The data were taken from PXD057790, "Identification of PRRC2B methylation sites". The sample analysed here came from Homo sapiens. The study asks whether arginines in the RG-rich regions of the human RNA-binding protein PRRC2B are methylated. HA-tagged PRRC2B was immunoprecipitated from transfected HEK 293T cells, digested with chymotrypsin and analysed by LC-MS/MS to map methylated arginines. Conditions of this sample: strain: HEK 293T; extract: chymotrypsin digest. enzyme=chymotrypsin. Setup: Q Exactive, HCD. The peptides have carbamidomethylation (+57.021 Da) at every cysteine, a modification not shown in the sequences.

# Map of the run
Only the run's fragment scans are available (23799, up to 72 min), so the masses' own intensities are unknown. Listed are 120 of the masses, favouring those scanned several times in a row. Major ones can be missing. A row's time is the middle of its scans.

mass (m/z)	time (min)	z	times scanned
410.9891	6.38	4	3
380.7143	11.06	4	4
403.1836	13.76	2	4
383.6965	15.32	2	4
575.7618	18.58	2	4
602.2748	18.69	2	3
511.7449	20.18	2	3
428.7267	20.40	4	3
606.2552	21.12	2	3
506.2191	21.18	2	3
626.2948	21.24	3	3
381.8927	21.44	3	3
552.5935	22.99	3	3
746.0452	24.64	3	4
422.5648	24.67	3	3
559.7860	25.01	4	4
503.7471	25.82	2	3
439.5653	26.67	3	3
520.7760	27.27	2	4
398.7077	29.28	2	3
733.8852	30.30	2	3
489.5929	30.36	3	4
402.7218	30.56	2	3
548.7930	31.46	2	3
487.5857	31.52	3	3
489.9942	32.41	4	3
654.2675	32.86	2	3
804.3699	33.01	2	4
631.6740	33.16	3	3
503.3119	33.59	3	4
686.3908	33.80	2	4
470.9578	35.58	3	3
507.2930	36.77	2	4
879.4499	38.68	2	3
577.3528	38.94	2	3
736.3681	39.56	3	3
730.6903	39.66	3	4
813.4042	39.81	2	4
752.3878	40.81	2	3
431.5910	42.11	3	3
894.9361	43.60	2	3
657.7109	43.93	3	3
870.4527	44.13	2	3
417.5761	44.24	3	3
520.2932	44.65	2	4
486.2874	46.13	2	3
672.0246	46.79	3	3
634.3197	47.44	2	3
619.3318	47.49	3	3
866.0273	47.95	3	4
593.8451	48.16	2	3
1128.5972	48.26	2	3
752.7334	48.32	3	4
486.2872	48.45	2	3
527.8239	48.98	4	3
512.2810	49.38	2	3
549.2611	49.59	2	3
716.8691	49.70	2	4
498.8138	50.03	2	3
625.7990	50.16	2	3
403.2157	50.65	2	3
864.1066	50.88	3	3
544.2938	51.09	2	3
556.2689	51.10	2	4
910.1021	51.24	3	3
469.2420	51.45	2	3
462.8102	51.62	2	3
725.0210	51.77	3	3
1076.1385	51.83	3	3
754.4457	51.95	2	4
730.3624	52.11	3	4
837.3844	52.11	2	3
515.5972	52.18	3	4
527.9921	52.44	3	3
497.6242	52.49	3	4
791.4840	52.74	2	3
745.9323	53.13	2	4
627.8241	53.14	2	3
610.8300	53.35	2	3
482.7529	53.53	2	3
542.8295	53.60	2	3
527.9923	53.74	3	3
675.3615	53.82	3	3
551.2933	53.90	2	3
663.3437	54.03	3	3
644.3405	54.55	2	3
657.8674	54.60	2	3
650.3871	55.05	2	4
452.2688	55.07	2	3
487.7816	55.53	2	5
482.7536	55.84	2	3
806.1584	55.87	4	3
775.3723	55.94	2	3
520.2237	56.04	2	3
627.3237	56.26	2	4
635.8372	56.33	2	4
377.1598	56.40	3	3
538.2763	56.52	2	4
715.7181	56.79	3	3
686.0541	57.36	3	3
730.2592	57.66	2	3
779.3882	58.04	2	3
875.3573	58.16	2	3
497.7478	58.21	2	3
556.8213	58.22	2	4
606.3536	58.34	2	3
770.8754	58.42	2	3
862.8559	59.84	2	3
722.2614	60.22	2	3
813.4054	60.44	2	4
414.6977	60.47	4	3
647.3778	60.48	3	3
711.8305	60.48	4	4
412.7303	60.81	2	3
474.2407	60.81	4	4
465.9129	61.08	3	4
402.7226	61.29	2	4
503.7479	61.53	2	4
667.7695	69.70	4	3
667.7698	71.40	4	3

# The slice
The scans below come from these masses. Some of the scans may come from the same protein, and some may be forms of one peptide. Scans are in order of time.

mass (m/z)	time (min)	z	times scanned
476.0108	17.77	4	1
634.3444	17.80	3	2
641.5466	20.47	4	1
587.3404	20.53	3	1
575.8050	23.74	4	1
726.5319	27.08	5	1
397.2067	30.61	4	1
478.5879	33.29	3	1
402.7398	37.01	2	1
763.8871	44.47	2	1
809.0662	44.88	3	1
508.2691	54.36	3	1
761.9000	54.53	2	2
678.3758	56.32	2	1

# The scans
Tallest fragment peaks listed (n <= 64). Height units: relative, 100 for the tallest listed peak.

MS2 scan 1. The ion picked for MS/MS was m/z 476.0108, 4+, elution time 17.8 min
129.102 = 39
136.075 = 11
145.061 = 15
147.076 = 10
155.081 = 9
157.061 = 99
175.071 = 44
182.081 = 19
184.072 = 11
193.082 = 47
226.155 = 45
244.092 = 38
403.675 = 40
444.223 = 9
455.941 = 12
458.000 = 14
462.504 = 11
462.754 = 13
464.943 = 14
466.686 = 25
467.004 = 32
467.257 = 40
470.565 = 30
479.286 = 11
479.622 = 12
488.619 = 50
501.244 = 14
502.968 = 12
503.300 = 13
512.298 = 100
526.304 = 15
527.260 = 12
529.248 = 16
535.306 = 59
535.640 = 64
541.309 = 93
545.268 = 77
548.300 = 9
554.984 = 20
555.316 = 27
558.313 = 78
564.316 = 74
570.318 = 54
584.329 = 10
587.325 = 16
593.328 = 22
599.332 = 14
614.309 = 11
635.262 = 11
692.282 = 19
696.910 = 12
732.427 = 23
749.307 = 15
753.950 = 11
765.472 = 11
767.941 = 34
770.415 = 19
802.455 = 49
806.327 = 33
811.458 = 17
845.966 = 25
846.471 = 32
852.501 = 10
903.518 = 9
Sequence: REGTTPKPKRAAVAASSSS
ID confidence: 95%
Marked peaks: b15+++ 512.298, b16+++ 541.309, b5 545.268, b17+++ 570.318, b14+++ 488.619, b16-H2O++ 802.455, y2 193.082, y2-H2O 175.071, b15++ 767.941, b17-NH3++ 846.471, b17-H2O++ 845.966, b14++ 732.427, b7 770.415, b16++ 811.458, b18+++ 599.332, b13+++ 464.943, b13++ 696.910, b5-H2O 527.260, b4 444.223

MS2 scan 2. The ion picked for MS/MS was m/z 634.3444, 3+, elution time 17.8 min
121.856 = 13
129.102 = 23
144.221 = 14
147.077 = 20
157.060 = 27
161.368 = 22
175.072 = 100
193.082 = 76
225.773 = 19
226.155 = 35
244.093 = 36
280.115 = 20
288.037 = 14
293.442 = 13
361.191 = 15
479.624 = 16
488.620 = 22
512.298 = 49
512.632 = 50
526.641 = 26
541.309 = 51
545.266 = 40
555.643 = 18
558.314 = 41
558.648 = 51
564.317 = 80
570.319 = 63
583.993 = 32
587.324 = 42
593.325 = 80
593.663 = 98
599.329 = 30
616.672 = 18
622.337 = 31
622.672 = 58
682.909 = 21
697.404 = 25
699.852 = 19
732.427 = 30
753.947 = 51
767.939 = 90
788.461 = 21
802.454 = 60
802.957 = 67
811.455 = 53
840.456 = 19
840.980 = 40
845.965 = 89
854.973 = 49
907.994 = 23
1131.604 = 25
The same neutral mass as scan 1, in a different charge state and at about the same time. The peaks in common include that scan's b5, b14++, b15++, b16++ and y2.
Sequence: REGTTPKPKRAAVAASSSS
ID confidence: 85%
Other possibilities: KKHRRARDRSRSSSSS (confidence 5%)
Different peptides fit this precursor.
Marked peaks (top candidate): y2-H2O 175.072, b15++ 767.939, b17-H2O++ 845.965, y2 193.082, b16-NH3++ 802.957, b16-H2O++ 802.454, b16++ 811.455, b17++ 854.973, b5 545.266, b14++ 732.427, y12 1131.604, y3 280.115

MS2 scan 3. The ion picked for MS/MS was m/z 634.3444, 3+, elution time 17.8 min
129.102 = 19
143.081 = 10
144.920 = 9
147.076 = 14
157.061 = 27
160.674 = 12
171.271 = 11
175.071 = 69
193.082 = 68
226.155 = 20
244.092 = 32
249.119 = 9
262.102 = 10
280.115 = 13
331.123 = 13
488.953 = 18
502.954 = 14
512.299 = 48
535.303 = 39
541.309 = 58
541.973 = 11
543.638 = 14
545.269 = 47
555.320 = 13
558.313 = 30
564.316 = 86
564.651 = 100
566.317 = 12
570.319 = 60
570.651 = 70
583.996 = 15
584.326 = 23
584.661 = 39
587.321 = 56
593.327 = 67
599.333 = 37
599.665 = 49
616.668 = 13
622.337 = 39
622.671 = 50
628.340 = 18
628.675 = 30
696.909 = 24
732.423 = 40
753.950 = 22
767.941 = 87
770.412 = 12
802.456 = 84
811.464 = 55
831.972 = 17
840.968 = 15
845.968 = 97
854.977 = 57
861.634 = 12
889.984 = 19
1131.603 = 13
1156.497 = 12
Same precursor as scan 2 and at about the same time. Shared peaks include scan 2's b5, b14++, b15++, b16++, b17++, y2, y3 and y12.
Sequence: REGTTPKPKRAAVAASSSS
ID confidence: 90%
Marked peaks: b17-H2O++ 845.968, b15++ 767.941, b16-H2O++ 802.456, y2-H2O 175.071, y2 193.082, b17++ 854.977, b16++ 811.464, b5 545.269, b14++ 732.423, precursor-NH3+++ 628.675, b13++ 696.909, b18-NH3++ 889.984, precursor-H2O+++ 628.340, y3 280.115, y12 1131.603, b7 770.412, y12++ 566.317, y3-H2O 262.102

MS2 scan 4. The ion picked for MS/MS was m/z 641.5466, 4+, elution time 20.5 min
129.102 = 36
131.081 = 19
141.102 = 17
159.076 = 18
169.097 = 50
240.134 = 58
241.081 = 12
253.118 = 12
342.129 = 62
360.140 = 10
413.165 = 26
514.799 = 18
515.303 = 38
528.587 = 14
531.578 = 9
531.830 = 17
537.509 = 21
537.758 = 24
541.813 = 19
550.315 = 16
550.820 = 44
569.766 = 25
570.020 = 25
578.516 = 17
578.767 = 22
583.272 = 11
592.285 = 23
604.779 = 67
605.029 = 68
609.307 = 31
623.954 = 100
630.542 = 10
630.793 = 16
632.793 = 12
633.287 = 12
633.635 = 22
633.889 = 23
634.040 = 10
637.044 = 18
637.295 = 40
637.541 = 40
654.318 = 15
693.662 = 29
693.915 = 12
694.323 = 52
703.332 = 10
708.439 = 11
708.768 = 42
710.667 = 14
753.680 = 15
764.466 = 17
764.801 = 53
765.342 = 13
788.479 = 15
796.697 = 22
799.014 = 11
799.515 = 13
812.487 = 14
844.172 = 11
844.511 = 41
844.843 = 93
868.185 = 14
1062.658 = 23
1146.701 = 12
Sequence: SAEEGENRREATPRGGGDGGGGGRSF
ID confidence: 90%
Marked peaks: b18+++ 623.954, y8 694.323, precursor-H2O++++ isotope 637.295, precursor-H2O++++ 2nd isotope 637.541, y23++++ isotope 570.020, y23++++ 569.766, a2 131.081, b2 159.076, precursor-H2O++++ 637.044, y20+++ 654.318, b14+++ 528.587, y2 253.118, y16++ 703.332

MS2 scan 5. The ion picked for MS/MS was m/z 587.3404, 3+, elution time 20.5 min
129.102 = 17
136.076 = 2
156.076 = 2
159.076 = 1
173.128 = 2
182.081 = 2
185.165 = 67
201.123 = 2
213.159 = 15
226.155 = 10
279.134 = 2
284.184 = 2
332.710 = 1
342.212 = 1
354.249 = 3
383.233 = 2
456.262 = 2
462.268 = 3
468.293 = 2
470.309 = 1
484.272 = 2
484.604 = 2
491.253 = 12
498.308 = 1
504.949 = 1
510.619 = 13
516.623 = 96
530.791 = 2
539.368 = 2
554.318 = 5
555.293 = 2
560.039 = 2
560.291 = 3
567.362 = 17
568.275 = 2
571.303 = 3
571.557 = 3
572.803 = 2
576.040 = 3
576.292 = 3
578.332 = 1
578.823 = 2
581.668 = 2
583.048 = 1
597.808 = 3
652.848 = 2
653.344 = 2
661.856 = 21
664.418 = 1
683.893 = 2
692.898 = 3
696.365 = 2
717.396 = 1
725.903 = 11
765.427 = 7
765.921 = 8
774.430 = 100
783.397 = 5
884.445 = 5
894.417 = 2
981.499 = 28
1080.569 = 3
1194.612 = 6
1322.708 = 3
Sequence: VIPKKNVPTSKRETY
ID confidence: 99%
Marked peaks: y13++ 774.430, y13+++ 516.623, a2 185.165, y8 981.499, y11++ 661.856, internal-PKKNV 567.362, b2 213.159, y8++ 491.253, y12++ 725.903, internal-PK 226.155, y13-NH3++ 765.921, y13-H2O++ 765.427, y10 1194.612, y6 783.397, y7 884.445, y14+++ 554.318, y11 1322.708, internal-PKK 354.249, y9 1080.569, y10++ 597.808, Y immonium 136.076, y4 568.275, y12+++ isotope 484.604, y11-NH3++ 653.344, y12+++ 484.272, internal-PKKN 468.293, precursor-NH3+++ 581.668, y1 182.081, y5 696.365, y11-H2O++ 652.848, internal-KKNV 470.309, y12-NH3++ 717.396, internal-KNV 342.212, internal-PKKNVP 664.418

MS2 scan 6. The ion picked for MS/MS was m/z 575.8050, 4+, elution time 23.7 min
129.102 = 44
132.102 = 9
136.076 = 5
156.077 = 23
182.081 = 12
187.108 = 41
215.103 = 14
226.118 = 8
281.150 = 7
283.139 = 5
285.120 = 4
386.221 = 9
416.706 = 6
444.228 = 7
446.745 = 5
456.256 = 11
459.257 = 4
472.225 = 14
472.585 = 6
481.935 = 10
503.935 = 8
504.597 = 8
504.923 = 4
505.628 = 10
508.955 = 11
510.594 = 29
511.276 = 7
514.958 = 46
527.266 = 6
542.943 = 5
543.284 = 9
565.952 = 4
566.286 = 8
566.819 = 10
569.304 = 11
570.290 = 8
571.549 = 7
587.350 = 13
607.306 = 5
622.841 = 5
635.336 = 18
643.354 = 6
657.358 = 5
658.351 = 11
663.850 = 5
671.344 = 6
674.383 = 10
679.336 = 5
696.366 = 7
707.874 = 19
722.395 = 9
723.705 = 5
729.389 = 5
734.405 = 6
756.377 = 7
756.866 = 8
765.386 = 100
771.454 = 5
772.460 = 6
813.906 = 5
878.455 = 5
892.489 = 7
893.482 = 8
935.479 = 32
Sequence: STSKRITRPGNTDDPSGGNKVL
ID confidence: 90%
Marked peaks: b14++ 765.386, b14+++ 510.594, b13++ 707.874, y6 587.350, y7 674.383, y1 132.102, y8++ 386.221, b14-NH3++ 756.866, precursor-NH3++++ 571.549, b14-H2O++ 756.377, b15+++ 542.943, y7-NH3 657.358, b15++ 813.906, b21+++ 723.705

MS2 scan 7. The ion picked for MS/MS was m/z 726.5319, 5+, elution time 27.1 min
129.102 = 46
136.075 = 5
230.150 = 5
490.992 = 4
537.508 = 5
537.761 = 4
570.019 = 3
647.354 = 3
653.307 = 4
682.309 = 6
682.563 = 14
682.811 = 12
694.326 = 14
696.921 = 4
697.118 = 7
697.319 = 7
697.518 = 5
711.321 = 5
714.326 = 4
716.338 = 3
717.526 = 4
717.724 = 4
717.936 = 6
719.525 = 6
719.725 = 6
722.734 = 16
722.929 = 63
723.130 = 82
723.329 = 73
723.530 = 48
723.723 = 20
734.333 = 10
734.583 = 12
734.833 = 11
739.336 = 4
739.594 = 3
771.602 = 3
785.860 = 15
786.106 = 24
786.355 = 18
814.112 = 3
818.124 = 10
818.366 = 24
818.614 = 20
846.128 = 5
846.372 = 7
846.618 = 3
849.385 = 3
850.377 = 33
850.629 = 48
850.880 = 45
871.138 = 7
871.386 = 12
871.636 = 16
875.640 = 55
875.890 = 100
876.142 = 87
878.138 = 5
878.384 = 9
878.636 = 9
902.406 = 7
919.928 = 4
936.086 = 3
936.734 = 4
Sequence: KTEEGEIDYSAEEGENRREATPRGGGDGGGGGRSF at M+1
ID confidence: 60%
Other possibilities: another sequence or form (confidence 40%)
Marked peaks: precursor-NH3^5 isotope 723.130, precursor-NH3^5 2nd isotope 723.329, precursor-NH3^5 722.929, precursor-NH3^5 3rd isotope 723.530, precursor-H2O^5 722.734, y8 694.326, b8 902.406, Y immonium 136.075, b2 230.150, y22+++ 716.338

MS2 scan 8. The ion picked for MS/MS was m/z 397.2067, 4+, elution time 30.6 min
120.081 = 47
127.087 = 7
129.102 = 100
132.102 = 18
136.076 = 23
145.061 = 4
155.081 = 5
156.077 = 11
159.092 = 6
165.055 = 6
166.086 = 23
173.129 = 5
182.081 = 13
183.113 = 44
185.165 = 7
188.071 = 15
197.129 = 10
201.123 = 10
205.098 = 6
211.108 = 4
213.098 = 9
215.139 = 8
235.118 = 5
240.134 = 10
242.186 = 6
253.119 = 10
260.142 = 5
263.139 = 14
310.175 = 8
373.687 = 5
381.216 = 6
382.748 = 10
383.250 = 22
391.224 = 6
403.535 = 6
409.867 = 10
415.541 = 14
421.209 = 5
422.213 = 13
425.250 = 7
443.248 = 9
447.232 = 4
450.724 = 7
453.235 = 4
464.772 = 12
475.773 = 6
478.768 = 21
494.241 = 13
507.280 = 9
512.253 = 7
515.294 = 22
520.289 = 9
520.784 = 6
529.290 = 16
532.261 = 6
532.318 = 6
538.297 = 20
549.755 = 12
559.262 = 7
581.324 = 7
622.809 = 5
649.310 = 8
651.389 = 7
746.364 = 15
Sequence: EVIKESGPPHMKSF
ID confidence: 99%
Marked peaks: F immonium 120.081, y1 166.086, y6 746.364, y11+++ 415.541, y9++ 494.241, y7++ 422.213, y10-H2O++ 549.755, y2 253.119, a2 201.123, y5 649.310, y4 512.253, y8++ 450.724, b5-H2O 581.324, y3 381.216, y11++ 622.809, y6++ 373.687, y12+++ 453.235, b2-H2O 211.108

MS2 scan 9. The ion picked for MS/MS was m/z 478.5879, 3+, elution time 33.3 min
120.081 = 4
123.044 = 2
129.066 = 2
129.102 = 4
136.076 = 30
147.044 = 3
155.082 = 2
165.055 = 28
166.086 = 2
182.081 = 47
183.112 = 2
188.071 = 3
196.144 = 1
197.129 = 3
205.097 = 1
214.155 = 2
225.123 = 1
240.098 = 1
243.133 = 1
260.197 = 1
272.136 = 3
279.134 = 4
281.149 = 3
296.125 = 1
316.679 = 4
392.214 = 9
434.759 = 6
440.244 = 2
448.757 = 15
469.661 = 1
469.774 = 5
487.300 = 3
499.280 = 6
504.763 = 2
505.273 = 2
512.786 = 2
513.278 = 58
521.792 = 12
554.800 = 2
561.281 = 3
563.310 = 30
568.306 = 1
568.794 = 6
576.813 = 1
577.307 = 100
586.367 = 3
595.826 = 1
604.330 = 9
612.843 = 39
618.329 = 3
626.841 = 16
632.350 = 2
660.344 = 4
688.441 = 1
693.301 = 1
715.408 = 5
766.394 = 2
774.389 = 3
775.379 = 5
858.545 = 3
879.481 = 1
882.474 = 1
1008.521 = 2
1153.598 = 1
Sequence: RDGRVAQLEQVY
ID confidence: 99%
Marked peaks: b10++ 577.307, b9++ 513.278, y1 182.081, Y immonium 136.076, b11++ 626.841, b8++ 448.757, b7++ 392.214, b10-NH3++ 568.794, y2 281.149, b2 272.136, b11-NH3++ 618.329, b8-NH3++ 440.244, b9-NH3++ 504.763, b7-NH3 766.394, b9-NH3 1008.521, b8-NH3 879.481, b10 1153.598, b4++ 243.133, b10-H2O++ 568.306

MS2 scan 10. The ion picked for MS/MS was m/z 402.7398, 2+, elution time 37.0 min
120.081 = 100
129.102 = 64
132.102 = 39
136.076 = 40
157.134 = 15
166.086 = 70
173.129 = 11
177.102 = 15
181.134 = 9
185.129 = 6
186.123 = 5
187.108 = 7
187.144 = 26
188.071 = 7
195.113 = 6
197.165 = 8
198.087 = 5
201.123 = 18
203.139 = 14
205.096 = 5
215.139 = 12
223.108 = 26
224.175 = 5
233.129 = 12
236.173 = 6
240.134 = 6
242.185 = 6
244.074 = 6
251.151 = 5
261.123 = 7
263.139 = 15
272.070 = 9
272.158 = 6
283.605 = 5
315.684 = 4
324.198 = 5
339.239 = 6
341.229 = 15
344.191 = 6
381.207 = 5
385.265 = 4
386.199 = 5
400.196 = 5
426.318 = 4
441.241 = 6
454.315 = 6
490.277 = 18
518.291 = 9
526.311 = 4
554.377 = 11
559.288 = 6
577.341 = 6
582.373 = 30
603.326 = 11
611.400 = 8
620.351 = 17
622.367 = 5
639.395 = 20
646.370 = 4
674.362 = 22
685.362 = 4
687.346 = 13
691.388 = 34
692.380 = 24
Sequence: LARIQGF
ID confidence: 95%
Marked peaks: F immonium 120.081, y1 166.086, y6 691.388, b5 582.373, y2 223.108, y6-NH3 674.362, b6 639.395, y5 620.351, b3 341.229, a2 157.134, a5 554.377, y5-NH3 603.326, a6 611.400, b4 454.315, b2 185.129, b6-NH3 622.367, y2-H2O 205.096, a4 426.318

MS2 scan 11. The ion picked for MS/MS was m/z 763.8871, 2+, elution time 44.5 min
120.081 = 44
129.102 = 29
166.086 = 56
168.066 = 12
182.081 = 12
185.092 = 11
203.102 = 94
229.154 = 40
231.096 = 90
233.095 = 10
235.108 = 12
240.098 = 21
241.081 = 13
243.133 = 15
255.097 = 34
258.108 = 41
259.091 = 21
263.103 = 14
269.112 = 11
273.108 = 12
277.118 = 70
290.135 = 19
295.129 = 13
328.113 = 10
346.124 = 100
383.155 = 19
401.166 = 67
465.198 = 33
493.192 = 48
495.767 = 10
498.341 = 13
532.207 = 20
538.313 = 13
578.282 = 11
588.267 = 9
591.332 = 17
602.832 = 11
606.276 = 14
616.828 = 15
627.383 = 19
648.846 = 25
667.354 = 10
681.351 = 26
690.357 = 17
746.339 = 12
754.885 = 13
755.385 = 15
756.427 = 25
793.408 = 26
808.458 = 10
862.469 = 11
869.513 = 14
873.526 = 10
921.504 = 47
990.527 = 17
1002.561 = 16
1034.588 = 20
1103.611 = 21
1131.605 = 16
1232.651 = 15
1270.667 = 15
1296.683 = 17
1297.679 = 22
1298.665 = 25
Sequence: TEDFIKKQIEEF
ID confidence: 99%
Marked peaks: b3 346.124, a2 203.102, b2 231.096, y2-H2O 277.118, y1 166.086, b4 493.192, y7 921.504, F immonium 120.081, a4 465.198, y6 793.408, b11++ 681.351, y10++ 648.846, y10 isotope 1297.679, b9 1103.611, internal-EE 259.091, y8 1034.588, b8 990.527, y10 1296.683, y9++ 591.332, precursor-H2O++ isotope 755.385, b10 1232.651, internal-IE 243.133, b10++ 616.828, b5 606.276, internal-DF 263.103, internal-EE-H2O 241.081, internal-IKKQ 498.341, precursor-H2O++ 754.885, y2 295.129, internal-DF-CO 235.108, b7 862.469, a5 578.282, b3-H2O 328.113, b8++ 495.767, b5-H2O 588.267

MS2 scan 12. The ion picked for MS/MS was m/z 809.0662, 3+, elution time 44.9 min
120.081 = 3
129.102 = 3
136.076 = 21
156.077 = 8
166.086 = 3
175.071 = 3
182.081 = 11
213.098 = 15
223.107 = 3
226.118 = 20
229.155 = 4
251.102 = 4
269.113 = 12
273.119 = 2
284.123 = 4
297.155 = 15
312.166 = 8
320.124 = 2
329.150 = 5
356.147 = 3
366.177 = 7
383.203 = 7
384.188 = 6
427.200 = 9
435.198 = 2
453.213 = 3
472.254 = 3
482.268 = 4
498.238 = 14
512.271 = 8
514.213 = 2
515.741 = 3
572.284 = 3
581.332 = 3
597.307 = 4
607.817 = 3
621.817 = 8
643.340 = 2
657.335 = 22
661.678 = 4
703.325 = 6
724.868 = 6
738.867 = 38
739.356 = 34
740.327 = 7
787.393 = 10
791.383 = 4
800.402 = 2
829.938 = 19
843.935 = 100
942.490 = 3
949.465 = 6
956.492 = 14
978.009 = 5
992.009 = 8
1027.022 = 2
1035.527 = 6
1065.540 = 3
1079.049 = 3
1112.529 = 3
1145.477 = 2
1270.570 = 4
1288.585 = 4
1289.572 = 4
Sequence: RMGSRDTPELVAYPLPQASSSY
ID confidence: 99%
Marked peaks: b15++ 843.935, b13++ 738.867, b12++ 657.335, Y immonium 136.076, internal-PQ 226.118, internal-PQA 297.155, b17++ 956.492, y2 269.113, y1 182.081, b14++ 787.393, b11++ 621.817, b18++ 992.009, y9 949.465, b19++ 1035.527, internal-PQAS 384.188, b6 703.325, y2-H2O 251.102, y10 1112.529, internal-SS 175.071, b10++ 572.284, b9++ 515.741, y3 356.147, b20++ 1079.049, b19-NH3++ 1027.022, y5 514.213

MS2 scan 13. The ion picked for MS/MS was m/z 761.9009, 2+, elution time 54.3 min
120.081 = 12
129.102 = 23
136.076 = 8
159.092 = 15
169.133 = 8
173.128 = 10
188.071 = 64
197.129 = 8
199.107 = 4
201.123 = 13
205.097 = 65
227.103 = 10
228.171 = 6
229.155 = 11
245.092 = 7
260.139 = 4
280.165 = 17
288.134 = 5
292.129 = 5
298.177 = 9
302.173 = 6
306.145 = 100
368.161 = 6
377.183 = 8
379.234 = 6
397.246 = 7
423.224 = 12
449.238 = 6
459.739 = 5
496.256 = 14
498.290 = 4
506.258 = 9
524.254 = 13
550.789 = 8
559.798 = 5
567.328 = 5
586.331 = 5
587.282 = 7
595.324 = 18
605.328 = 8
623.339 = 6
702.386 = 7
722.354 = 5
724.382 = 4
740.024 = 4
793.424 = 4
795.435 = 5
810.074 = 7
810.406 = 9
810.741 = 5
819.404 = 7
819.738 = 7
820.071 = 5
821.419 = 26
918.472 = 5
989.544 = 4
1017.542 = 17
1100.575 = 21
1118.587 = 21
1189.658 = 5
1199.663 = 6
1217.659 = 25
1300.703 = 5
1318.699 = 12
Sequence: VKGYFPEPVTVTW
ID confidence: 99%
Marked peaks: y2 306.145, y1 205.097, b7 821.419, b11 1217.659, b10-H2O 1100.575, b10 1118.587, b5 595.324, b9 1017.542, internal-PVT-H2O 280.165, W immonium 159.092, internal-KGYF 496.256, internal-VT 201.123, b12 1318.699, internal-PEPV 423.224, F immonium 120.081, internal-VT-CO 173.128, internal-PE 227.103, y4 506.258, internal-PVT 298.177, y5 605.328, internal-PV 197.129, Y immonium 136.076, internal-PV-CO 169.133, b10-H2O++ 550.789, y6 702.386, internal-PVTV 397.246, b2 228.171, internal-TVT 302.173, internal-PEPVTV 623.339, internal-GYF 368.161, y2-H2O 288.134, b10++ 559.798, b12-H2O 1300.703, b8 918.472, b8++ 459.739, a5 567.328, a11 1189.658, internal-PVTVT 498.290, a7 793.424, a9 989.544, internal-PE-CO 199.107

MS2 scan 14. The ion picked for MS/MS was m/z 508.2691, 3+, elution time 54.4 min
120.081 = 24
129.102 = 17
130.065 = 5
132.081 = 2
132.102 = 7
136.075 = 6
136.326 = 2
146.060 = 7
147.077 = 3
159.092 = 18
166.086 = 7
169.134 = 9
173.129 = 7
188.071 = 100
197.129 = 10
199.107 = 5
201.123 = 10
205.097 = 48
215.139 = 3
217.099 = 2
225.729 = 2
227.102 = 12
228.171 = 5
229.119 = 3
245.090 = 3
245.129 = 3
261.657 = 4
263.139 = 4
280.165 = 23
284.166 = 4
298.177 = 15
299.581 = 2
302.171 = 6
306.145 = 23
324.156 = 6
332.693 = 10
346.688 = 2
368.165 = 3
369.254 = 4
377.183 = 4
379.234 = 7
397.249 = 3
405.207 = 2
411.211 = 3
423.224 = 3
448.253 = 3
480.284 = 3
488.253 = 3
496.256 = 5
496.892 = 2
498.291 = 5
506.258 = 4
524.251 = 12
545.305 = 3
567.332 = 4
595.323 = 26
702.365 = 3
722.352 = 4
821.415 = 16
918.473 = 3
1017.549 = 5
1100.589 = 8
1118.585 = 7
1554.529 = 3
Same neutral mass as scan 13, at another charge and at about the same time. Recurring here: that scan's b5, b7, b8, b9, b10, y1, y2 and y4.
Sequence: VKGYFPEPVTVTW
ID confidence: 99%
Marked peaks: y1 205.097, b5 595.323, F immonium 120.081, internal-PVT-H2O 280.165, y2 306.145, W immonium 159.092, b7 821.415, internal-PVT 298.177, b10-H2O 1100.589, b10 1118.585, internal-TVT 302.171, Y immonium 136.075, internal-PEP 324.156, internal-KGYF 496.256, internal-PVTVT 498.291, b9 1017.549, b2 228.171, y4 506.258, internal-PEPV 423.224, b8 918.473, b4 448.253, b7++ 411.211, y4-H2O 488.253, b6++ 346.688, y3 405.207

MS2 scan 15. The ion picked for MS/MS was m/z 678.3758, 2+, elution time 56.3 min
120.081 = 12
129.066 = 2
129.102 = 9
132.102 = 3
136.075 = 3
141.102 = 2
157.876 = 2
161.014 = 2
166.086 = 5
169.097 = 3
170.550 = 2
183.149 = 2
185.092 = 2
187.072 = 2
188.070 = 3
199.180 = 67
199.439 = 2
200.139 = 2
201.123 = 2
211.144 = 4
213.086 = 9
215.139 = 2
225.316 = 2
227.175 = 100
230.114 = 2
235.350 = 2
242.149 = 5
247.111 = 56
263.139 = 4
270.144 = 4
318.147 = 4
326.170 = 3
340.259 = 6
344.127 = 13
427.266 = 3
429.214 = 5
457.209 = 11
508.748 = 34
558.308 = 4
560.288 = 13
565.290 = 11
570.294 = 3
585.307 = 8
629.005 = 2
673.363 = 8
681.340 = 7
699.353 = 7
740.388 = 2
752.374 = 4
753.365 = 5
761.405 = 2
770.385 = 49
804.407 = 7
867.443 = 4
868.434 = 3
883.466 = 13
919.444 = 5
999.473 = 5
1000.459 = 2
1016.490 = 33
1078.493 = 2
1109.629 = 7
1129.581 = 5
Sequence: LILPDMLKNAPM
ID confidence: 99%
Marked peaks: b2 227.175, a2 199.180, y2 247.111, y9++ 508.748, y9 1016.490, internal-PDM 344.127, y5 560.288, internal-LPDM 457.209, y10++ 565.290, internal-PD 213.086, internal-PDMLK 585.307, y6 673.363, b10 1109.629, y7 804.407, internal-PDMLKN 699.353, b3 340.259, y8 919.444, y10 1129.581, y9-NH3 999.473, y3 318.147, internal-LP 211.144, internal-LPD 326.170, internal-AP 169.097, internal-LKNA 427.266, internal-LP-CO 183.149, internal-PD-CO 185.092, internal-AP-CO 141.102

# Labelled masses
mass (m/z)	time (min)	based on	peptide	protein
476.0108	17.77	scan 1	REGTTPKPKRAAVAASSSS	RPL37
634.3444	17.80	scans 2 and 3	REGTTPKPKRAAVAASSSS	RPL37
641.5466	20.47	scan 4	SAEEGENRREATPRGGGDGGGGGRSF	HNRNPLL
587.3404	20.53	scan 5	VIPKKNVPTSKRETY	MRPS9
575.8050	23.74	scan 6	STSKRITRPGNTDDPSGGNKVL	HNRNPLL
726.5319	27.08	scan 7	KTEEGEIDYSAEEGENRREATPRGGGDGGGGGRSF at M+1 (uncertain)	HNRNPLL, if the peptide is right
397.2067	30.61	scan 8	EVIKESGPPHMKSF	STAU2
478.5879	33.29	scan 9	RDGRVAQLEQVY	SNRPD3
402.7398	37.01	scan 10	LARIQGF	STAU2
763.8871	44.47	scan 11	TEDFIKKQIEEF	MRPS9
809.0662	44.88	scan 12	RMGSRDTPELVAYPLPQASSSY	HNRNPLL
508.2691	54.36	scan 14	VKGYFPEPVTVTW	-
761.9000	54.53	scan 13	VKGYFPEPVTVTW	-
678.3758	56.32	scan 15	LILPDMLKNAPM	SNRPD3

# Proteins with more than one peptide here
- Scans 4, 6 and 12: 3 peptides of Heterogeneous nuclear ribonucleoprotein L-like (HNRNPLL, Q8WVV9). These scans cover residues 35-60, 148-169 and 305-326 of its 542 residues. Scan 7 may belong here too.
- Scans 5 and 11: 2 peptides of Small ribosomal subunit protein uS9m (MRPS9, P82933). These scans cover residues 55-81 of its 396 residues.
- Scans 8 and 10: 2 peptides of Double-stranded RNA-binding protein Staufen homolog 2 (STAU2, Q9NUL3). These scans cover residues 226-239 and 503-509 of its 570 residues.
- Scans 9 and 15: 2 peptides of Small nuclear ribonucleoprotein Sm D3 (SNRPD3, P62318). These scans cover residues 51-62 and 71-82 of its 126 residues.